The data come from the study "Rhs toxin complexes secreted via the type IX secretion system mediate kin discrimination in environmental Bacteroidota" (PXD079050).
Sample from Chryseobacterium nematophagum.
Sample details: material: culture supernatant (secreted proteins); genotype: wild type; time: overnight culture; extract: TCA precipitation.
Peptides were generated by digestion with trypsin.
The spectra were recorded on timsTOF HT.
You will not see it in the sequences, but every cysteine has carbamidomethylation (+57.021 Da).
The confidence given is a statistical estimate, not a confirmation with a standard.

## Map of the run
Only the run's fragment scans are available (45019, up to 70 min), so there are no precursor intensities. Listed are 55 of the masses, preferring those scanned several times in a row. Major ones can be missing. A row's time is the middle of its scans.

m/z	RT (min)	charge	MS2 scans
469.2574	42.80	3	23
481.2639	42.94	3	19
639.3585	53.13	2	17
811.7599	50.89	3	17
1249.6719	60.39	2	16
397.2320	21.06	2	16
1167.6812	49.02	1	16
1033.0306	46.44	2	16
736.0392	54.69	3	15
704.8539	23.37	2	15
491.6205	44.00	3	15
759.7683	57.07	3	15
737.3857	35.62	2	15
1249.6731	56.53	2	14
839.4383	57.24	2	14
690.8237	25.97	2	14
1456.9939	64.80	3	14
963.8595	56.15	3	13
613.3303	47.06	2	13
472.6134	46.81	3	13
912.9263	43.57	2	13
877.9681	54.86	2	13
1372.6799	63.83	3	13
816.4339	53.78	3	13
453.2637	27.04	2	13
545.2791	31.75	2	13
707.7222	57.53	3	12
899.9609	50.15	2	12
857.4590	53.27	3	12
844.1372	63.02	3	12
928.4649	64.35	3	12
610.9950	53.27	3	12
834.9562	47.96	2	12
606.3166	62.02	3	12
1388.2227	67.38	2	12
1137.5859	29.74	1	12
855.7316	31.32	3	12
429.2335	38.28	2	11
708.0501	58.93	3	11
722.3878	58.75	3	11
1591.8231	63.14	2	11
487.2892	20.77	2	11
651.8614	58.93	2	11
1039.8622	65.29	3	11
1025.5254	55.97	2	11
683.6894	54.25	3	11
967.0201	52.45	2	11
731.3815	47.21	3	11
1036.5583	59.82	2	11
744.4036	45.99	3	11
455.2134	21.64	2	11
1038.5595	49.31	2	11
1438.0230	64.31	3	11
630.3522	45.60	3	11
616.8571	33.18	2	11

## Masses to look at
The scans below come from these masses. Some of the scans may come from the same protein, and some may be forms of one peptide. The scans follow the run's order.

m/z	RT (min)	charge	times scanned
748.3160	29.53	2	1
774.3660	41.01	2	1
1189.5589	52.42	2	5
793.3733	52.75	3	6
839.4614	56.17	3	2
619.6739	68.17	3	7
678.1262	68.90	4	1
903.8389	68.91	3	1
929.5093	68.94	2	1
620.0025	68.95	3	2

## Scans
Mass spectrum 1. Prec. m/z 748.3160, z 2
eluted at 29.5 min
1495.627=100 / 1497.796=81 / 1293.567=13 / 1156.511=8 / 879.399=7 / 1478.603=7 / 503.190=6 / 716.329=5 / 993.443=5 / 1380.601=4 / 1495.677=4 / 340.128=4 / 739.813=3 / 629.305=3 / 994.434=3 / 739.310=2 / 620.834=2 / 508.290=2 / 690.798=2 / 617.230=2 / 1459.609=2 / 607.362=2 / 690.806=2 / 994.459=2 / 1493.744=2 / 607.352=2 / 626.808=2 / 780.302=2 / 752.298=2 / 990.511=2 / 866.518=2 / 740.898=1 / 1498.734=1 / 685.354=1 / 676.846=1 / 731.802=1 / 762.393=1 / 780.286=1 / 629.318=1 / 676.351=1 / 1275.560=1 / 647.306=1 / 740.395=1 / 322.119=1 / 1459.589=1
Interpretation: DSHYNYSGYSFR
Match confidence: 99%
Protein: Uncharacterized protein (D1632_15750, A0A3M7LAF3)
Peak annotations: 322.119 b3-H2O+ | 340.128 b3+ | 503.190 b4+ | 617.230 b5+ | 629.305 y5+ | 690.798 y11++ | 716.329 y6+ | 739.310 precursor-H2O++ | 739.813 precursor-NH3++ | 752.298 a6+ | 780.302 b6+ | 879.399 y7+ | 993.443 y8+ | 1156.511 y9+ | 1275.560 y10-H2O+ | 1293.567 y10+ | 1380.601 y11+ | 1495.627 precursor+

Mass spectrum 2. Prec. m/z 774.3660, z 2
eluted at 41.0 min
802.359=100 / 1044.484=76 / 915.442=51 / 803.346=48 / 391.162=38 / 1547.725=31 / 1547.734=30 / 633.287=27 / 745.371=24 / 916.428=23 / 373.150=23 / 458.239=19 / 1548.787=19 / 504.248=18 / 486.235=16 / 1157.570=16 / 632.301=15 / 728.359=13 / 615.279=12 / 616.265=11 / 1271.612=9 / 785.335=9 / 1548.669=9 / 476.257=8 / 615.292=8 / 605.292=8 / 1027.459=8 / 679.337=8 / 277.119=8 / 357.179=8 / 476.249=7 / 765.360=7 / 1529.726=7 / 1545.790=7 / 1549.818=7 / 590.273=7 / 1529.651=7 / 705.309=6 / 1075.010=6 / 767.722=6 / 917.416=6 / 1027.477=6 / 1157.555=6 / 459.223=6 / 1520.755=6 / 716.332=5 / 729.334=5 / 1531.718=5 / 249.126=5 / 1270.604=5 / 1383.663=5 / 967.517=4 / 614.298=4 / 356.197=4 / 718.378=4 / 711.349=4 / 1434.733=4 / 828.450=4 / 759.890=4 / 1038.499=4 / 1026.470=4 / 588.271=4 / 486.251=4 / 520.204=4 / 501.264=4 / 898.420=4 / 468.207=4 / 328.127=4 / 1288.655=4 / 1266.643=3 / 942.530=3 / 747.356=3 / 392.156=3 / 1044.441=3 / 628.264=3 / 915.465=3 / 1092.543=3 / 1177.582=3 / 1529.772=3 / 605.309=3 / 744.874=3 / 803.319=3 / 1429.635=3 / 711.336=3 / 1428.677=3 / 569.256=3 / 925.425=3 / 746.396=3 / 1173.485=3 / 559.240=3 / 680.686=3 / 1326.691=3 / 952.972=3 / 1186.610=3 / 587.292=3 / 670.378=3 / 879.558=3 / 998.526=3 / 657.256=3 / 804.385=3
Interpretation: EFNIQ(deam)IPDDQAEK
Match confidence: 98%
Protein: Acyl carrier protein (acpP, A0A3M7TKA1)
Peak annotations: 249.126 a2+ | 277.119 b2+ | 357.179 int. NIQ(deam) | 373.150 b3-H2O+ | 391.162 b3+ | 476.249 a4+ | 486.235 b4-H2O+ | 504.248 b4+ | 590.273 y5+ | 605.292 a5+ | 615.279 b5-H2O+ | 616.265 b5-NH3+ | 633.287 b5+ | 705.309 y6+ | 728.359 b6-H2O+ | 765.360 precursor-H2O++ | 785.335 y7-NH3+ | 802.359 y7+ | 898.420 y8-NH3+ | 915.442 y8+ | 1026.470 y9-H2O+ | 1027.459 y9-NH3+ | 1044.484 y9+ | 1157.570 y10+ | 1271.612 y11+ | 1547.725 precursor+

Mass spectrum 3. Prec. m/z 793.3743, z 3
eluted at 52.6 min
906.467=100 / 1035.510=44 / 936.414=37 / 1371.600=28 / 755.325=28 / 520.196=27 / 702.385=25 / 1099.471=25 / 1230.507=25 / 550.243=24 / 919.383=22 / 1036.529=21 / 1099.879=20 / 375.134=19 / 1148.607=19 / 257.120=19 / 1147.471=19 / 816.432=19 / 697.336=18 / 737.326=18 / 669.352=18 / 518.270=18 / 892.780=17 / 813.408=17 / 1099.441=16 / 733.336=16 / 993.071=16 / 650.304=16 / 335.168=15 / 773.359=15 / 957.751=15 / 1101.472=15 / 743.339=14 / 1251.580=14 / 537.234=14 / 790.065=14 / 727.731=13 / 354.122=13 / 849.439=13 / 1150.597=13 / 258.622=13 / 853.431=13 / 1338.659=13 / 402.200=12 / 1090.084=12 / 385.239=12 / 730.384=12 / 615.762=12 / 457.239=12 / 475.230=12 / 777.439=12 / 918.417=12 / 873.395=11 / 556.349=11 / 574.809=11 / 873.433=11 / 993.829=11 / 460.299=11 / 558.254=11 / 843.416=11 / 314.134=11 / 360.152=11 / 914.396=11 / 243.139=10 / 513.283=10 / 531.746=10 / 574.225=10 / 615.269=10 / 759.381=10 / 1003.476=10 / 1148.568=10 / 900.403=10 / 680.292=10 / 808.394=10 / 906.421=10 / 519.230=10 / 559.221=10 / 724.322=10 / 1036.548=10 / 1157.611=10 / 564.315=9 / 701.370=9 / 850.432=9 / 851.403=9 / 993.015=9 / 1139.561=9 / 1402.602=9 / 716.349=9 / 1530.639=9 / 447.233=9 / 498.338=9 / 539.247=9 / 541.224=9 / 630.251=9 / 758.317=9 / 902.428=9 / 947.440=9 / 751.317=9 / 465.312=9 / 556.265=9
Interpretation: TDAAAQQSYYMIEGFNEALQK
Match confidence: 90%
Protein: Uncharacterized protein (D1632_15750, A0A3M7LAF3)
Peak annotations: 541.224 b6-NH3+ | 558.254 b6+ | 574.809 y10++ | 702.385 y6+ | 755.325 b8-H2O+ | 849.439 y7+ | 902.428 y15-NH3++ | 906.467 y8+ | 919.383 b9-NH3+ | 936.414 b9+ | 1035.510 y9+ | 1099.471 b10+ | 1148.607 y10+ | 1230.507 b11+

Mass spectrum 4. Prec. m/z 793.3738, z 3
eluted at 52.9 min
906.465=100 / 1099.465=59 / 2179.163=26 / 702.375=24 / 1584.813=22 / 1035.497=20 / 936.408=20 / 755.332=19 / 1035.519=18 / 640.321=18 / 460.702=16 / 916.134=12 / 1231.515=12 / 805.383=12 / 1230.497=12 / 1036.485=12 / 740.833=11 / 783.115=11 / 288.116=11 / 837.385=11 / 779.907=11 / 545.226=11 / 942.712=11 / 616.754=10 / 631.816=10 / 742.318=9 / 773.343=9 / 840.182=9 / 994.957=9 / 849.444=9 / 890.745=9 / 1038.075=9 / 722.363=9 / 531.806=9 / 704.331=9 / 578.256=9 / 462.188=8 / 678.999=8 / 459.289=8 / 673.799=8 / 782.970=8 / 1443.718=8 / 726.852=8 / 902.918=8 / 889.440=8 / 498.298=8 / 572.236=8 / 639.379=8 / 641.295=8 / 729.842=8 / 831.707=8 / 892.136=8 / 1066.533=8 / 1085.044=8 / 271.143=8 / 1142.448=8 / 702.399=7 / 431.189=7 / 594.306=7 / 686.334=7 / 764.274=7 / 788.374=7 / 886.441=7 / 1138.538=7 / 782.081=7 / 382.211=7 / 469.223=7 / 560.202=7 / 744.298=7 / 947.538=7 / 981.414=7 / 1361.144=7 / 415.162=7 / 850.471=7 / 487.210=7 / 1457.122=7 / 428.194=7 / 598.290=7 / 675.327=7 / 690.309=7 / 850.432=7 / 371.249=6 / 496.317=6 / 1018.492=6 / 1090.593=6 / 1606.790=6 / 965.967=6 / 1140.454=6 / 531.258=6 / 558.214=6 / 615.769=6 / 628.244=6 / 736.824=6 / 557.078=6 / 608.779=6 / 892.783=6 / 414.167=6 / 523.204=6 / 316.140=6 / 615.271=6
The same precursor as scan 3 and at about the same time. Shared peaks include scan 3's b9+, b10+, b11+, y6+, y7+, y8+ and y9+.
Interpretation: TDAAAQQSYYMIEGFNEALQK
Match confidence: 99%
Protein: Uncharacterized protein (D1632_15750, A0A3M7LAF3)
Peak annotations: 288.116 b3+ | 414.167 int. SYY | 459.289 y4+ | 631.816 y11-NH3++ | 640.321 y11++ | 702.375 y6+ | 755.332 b8-H2O+ | 773.343 b8+ | 849.444 y7+ | 889.440 y8-NH3+ | 906.465 y8+ | 936.408 b9+ | 965.967 y16-H2O++ | 1018.492 y9-NH3+ | 1035.519 y9+ | 1099.465 b10+ | 1230.497 b11+

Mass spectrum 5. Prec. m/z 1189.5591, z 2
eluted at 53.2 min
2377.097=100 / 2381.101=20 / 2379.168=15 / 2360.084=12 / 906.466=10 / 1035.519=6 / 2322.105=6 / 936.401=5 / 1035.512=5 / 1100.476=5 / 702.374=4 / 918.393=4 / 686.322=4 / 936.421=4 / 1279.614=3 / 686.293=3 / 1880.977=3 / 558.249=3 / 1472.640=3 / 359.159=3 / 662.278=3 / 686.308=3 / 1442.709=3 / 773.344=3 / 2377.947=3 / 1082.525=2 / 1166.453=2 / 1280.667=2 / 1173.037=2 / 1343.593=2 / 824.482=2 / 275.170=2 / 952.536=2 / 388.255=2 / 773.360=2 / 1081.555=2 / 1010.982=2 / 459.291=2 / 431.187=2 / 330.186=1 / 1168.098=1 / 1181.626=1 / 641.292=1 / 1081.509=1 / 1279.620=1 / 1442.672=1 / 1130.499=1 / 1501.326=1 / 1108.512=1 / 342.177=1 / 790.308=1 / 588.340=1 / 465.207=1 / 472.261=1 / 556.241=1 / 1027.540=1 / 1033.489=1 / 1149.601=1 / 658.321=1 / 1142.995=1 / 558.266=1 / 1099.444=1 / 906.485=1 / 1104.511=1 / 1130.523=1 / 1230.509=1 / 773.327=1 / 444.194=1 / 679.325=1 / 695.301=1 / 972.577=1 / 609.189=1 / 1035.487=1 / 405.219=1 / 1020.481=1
The same neutral mass as scan 3, in a different charge state. Recurring here: scan 3's b6+, b9+, b11+, y6+, y8+ and y9+.
Interpretation: TDAAAQQSYYMIEGFNEALQK
Match confidence: 99%
Protein: Uncharacterized protein (D1632_15750, A0A3M7LAF3)
Peak annotations: 275.170 y2+ | 359.159 b4+ | 388.255 y3+ | 459.291 y4+ | 558.249 b6+ | 588.340 y5+ | 686.308 b7+ | 702.374 y6+ | 773.344 b8+ | 906.466 y8+ | 918.393 b9-H2O+ | 936.401 b9+ | 1035.512 y9+ | 1081.509 y19++ | 1130.523 y20-NH3++ | 1230.509 b11+ | 1279.620 y11+ | 1343.593 b12+ | 1442.709 y12+ | 1472.640 b13+

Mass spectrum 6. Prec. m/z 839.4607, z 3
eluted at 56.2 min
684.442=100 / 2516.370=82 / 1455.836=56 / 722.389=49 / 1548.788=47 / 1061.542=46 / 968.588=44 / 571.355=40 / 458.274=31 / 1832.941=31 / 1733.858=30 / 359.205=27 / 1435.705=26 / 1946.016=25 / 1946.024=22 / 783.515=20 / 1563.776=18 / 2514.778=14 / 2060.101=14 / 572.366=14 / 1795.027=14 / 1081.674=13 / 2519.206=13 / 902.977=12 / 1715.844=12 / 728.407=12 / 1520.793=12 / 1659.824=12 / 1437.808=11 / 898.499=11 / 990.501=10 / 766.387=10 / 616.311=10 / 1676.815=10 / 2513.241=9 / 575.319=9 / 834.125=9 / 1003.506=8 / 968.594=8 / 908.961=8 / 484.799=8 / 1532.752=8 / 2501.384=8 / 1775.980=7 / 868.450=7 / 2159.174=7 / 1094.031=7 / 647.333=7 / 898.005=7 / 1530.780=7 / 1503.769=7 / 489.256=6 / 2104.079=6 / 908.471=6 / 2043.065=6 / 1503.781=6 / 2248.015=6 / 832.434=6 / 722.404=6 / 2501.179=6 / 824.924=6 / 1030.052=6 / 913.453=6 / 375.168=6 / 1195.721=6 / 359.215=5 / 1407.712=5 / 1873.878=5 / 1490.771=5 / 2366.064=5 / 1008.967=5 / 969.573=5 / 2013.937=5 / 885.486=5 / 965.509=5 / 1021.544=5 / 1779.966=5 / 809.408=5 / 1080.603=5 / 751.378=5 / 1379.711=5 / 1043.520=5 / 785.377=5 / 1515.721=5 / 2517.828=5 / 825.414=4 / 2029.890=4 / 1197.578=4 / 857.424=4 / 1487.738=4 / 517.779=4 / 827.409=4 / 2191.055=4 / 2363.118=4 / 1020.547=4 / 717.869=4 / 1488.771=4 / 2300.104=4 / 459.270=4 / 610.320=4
Interpretation: FKAFDLPNGAPYNLQGVIIVPSR
Match confidence: 99%
Protein: Uncharacterized protein (D1632_15750, A0A3M7LAF3)
Peak annotations: 359.205 y3+ | 375.168 int. PYN | 458.274 y4+ | 484.799 y9++ | 571.355 y5+ | 616.311 int. PYNLQ | 684.442 y6+ | 722.389 b6+ | 766.387 b14-NH3++ | 783.515 y7+ | 898.005 y17++ | 898.499 y17++ 13C | 908.471 b17-NH3++ | 968.588 y9+ | 990.501 b9+ | 1021.544 b19-NH3++ | 1030.052 b19++ | 1043.520 b10-H2O+ | 1061.542 b10+ | 1081.674 y10+ | 1195.721 y11+ | 1407.712 a13+ | 1435.705 b13+ | 1437.808 y13-H2O+ | 1455.836 y13+ | 1520.793 a14+ | 1530.780 b14-H2O+ | 1548.788 b14+ | 1659.824 b15-NH3+ | 1715.844 b16-H2O+ | 1733.858 b16+ | 1832.941 b17+ | 1946.016 b18+ | 2516.370 precursor+

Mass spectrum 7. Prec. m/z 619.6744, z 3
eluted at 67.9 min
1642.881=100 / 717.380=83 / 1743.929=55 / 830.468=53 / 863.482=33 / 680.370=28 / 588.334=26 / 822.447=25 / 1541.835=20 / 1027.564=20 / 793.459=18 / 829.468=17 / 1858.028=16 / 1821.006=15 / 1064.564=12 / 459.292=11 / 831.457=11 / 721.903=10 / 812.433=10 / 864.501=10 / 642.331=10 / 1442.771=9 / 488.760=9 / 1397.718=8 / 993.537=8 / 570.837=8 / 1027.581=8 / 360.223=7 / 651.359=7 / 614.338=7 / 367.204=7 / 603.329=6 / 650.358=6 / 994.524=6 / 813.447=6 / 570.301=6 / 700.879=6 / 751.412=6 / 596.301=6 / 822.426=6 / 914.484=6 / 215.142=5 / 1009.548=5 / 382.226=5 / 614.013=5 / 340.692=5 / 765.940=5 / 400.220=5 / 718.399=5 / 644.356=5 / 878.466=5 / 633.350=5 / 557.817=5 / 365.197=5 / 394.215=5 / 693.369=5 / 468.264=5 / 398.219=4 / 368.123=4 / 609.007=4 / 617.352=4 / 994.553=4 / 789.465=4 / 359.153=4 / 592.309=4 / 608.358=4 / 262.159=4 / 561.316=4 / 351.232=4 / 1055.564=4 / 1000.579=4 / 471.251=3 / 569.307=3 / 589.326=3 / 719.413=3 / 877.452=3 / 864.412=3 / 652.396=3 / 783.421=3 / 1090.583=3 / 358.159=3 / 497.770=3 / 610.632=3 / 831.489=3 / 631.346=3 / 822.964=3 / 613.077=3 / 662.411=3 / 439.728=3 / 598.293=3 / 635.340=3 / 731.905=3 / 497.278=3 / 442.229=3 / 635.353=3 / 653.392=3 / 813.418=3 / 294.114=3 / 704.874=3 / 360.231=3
Interpretation: ITTVGHAIAYIEEVVNK
Match confidence: 99%
Protein: Acyl carrier protein (acpP, A0A3M7TKA1)
Peak annotations: 215.142 b2+ | 340.692 b7++ | 358.159 int. EEV | 360.223 y3+ | 365.197 int. VGHA | 442.229 int. EVVN | 459.292 y4+ | 488.760 y8-NH3++ | 588.334 y5+ | 589.326 y10++ | 635.340 b12++ | 680.370 b7+ | 693.369 y12++ | 717.380 y6+ | 793.459 b8+ | 813.418 y15-NH3++ | 813.447 y7-NH3+ | 830.468 y7+ | 864.501 b9+ | 993.537 y8+ | 1009.548 b10-H2O+ | 1027.564 b10+ | 1064.564 y9+ | 1442.771 y13+ | 1541.835 y14+ | 1642.881 y15+ | 1743.929 y16+

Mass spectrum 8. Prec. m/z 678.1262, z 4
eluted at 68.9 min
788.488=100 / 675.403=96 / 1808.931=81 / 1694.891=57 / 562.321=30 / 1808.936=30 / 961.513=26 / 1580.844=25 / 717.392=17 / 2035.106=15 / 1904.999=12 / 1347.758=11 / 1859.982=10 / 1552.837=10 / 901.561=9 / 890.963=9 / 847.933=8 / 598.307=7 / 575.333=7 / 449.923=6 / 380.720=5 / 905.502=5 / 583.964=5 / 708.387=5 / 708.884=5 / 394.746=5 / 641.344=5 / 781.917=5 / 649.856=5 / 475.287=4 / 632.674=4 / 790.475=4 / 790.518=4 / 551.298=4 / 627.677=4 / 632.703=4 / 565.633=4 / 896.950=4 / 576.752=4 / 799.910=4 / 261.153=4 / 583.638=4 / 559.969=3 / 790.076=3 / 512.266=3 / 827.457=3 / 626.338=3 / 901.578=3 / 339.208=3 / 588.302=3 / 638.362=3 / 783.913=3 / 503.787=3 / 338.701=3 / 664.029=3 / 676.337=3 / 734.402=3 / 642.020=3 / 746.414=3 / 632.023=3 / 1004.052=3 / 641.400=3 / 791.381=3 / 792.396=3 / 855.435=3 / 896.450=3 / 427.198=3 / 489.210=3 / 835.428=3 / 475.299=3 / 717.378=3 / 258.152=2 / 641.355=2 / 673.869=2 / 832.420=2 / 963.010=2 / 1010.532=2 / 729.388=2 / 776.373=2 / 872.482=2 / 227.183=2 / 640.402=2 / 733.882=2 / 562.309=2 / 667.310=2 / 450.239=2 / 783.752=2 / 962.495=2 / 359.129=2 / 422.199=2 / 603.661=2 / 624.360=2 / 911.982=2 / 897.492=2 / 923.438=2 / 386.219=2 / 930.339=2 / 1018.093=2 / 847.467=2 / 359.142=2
Interpretation: VKVEAIGEAHIQASFNNIIISLTNK
Match confidence: 99%
Protein: Small ribosomal subunit protein uS11 (rpsK, A0A3M7LEJ6)
Peak annotations: 261.153 y2+ | 394.746 y7++ | 475.287 y4+ | 562.321 y5+ | 565.633 b16+++ | 638.362 b12++ | 640.402 b6+ | 641.344 b18+++ | 673.869 b13++ | 675.403 y6+ | 708.387 b14-H2O++ | 708.884 b14-NH3++ | 717.392 b14++ | 788.488 y7+ | 896.450 b17-NH3++ | 896.950 b17-NH3++ 13C | 897.492 b9+ | 901.578 y8+ | 961.513 b18++ | 1580.844 b15+ | 1694.891 b16+ | 1808.931 b17+ | 1904.999 b18-NH3+ | 2035.106 b19+

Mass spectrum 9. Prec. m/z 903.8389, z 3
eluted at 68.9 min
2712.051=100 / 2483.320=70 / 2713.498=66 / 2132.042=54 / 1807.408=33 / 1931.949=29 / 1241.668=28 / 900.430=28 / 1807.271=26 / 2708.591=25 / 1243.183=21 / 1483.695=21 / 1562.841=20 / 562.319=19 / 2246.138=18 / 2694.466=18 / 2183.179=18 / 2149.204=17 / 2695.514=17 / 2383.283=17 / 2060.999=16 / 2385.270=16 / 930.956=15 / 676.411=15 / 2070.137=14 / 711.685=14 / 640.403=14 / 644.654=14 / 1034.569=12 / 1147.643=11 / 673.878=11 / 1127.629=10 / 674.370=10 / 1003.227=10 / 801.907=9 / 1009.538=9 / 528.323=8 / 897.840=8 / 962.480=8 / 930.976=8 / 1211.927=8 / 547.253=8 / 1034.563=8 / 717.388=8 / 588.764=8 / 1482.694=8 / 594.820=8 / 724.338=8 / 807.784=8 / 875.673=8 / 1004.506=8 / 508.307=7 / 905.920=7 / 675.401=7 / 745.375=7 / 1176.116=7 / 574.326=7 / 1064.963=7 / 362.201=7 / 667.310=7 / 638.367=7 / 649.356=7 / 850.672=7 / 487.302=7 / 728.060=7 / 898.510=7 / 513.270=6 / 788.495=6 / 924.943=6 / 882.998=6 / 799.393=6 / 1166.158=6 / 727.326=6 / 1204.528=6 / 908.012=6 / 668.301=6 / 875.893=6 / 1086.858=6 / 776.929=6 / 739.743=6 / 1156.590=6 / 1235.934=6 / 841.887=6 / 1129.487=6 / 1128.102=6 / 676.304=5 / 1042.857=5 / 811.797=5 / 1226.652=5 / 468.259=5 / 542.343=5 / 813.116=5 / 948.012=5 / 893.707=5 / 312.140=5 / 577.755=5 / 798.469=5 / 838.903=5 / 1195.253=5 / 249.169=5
Same neutral mass as scan 8, at another charge and at about the same time. The peaks in common include scan 8's b6+, b12++, b13++, b14++, y5+, y6+ and y7+.
Interpretation: VKVEAIGEAHIQASFNNIIISLTNK
Match confidence: 99%
Protein: Small ribosomal subunit protein uS11 (rpsK, A0A3M7LEJ6)
Peak annotations: 362.201 y3+ | 508.307 y9++ | 562.319 y5+ | 574.326 b11++ | 638.367 b12++ | 640.403 b6+ | 673.878 b13++ | 675.401 y6+ | 717.388 b14++ | 788.495 y7+ | 897.840 precursor-H2O+++ | 1009.538 b19-NH3++ | 1034.563 b10+ | 1127.629 y21++ | 1147.643 b11+ | 1166.158 b22-NH3++ | 1241.668 y23++ | 1562.841 y14+ | 2070.137 y19+ | 2183.179 y20+ | 2383.283 y22+

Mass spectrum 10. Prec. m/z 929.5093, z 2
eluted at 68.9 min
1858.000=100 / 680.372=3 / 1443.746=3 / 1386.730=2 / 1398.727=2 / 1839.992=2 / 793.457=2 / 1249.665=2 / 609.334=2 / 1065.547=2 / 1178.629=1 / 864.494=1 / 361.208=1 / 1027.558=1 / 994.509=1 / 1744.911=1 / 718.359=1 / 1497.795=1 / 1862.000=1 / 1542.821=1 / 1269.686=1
Relative to scan 7, the neutral mass is about 1.00 Da heavier. Shared peaks include that scan's b7+, b8+, b9+ and b10+. Shifted by that mass: that scan's y9+ to 1065.547, y13+ to 1443.746, y14+ to 1542.821, y16+ to 1744.911.
Interpretation: ITTVGHAIAYIEEVVN(deam)K
Match confidence: 98%
Protein: Acyl carrier protein (acpP, A0A3M7TKA1)
Peak annotations: 361.208 y3+ | 609.334 b6+ | 680.372 b7+ | 718.359 y6+ | 793.457 b8+ | 864.494 b9+ | 994.509 y8+ | 1027.558 b10+ | 1065.547 y9+ | 1178.629 y10+ | 1249.665 y11+ | 1269.686 b12+ | 1386.730 y12+ | 1398.727 b13+ | 1443.746 y13+ | 1497.795 b14+ | 1542.821 y14+ | 1744.911 y16+ | 1858.000 precursor+

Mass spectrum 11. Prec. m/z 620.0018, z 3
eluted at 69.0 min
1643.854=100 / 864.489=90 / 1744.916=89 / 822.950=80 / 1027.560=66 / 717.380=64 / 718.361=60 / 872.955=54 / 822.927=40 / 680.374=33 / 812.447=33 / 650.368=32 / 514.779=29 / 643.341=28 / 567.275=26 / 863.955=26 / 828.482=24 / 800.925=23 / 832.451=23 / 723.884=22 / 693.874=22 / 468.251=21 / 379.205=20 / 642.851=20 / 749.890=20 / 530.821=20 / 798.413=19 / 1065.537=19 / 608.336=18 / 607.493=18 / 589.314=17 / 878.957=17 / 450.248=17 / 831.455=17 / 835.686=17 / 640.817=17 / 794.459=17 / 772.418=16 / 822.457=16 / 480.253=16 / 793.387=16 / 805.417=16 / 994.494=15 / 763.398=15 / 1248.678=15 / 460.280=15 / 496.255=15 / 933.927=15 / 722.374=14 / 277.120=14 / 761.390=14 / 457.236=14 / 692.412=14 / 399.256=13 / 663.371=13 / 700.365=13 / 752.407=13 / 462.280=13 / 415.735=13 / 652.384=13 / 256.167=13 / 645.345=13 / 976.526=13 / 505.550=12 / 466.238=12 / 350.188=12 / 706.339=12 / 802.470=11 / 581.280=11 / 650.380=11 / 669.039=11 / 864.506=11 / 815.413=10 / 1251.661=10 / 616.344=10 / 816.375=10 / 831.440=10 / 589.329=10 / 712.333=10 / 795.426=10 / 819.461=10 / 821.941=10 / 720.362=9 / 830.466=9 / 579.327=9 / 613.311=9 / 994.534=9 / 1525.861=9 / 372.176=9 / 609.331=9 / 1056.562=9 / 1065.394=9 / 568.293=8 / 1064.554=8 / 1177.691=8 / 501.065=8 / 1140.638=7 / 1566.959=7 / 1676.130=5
The same neutral mass as scan 10, in a different charge state and at about the same time. Recurring here: scan 10's b6+, b7+, b9+, b10+, y6+, y8+, y9+ and y16+.
Interpretation: ITTVGHAIAYIEEVVN(deam)K
Match confidence: 90%
Protein: Acyl carrier protein (acpP, A0A3M7TKA1)
Peak annotations: 372.176 int. IEE | 379.205 int. GHAI | 460.280 y4+ | 589.314 y5+ | 609.331 b6+ | 680.374 b7+ | 693.874 y12++ | 718.361 y6+ | 722.374 y13++ | 763.398 y14-NH3++ | 831.440 y7+ | 863.955 y16-H2O++ | 864.489 b9+ | 872.955 y16++ | 994.494 y8+ | 1027.560 b10+ | 1065.537 y9+ | 1140.638 b11+ | 1251.661 b12-H2O+ | 1643.854 y15+ | 1744.916 y16+

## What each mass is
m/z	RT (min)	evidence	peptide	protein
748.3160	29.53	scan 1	DSHYNYSGYSFR	Uncharacterized protein (A0A3M7LAF3)
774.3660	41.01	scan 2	EFNIQ(deam)IPDDQAEK	acpP
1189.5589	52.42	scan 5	TDAAAQQSYYMIEGFNEALQK	Uncharacterized protein (A0A3M7LAF3)
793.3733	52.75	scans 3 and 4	TDAAAQQSYYMIEGFNEALQK	Uncharacterized protein (A0A3M7LAF3)
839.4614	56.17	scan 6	FKAFDLPNGAPYNLQGVIIVPSR	Uncharacterized protein (A0A3M7LAF3)
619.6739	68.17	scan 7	ITTVGHAIAYIEEVVNK	acpP
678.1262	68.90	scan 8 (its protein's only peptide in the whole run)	VKVEAIGEAHIQASFNNIIISLTNK	rpsK (rests on one peptide)
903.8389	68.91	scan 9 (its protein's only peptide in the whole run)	VKVEAIGEAHIQASFNNIIISLTNK	rpsK (rests on one peptide)
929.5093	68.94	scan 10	ITTVGHAIAYIEEVVN(deam)K	acpP
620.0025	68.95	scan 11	ITTVGHAIAYIEEVVN(deam)K	acpP

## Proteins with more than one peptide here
- Scans 1, 3, 4, 5 and 6: 3 peptides of Uncharacterized protein (D1632_15750, A0A3M7LAF3). These scans cover residues 174-217 and 223-234 of its 251 residues.
- Scans 2, 7, 10 and 11: 2 peptides of Acyl carrier protein (acpP, A0A3M7TKA1). These scans cover residues 50-79 of its 79 residues.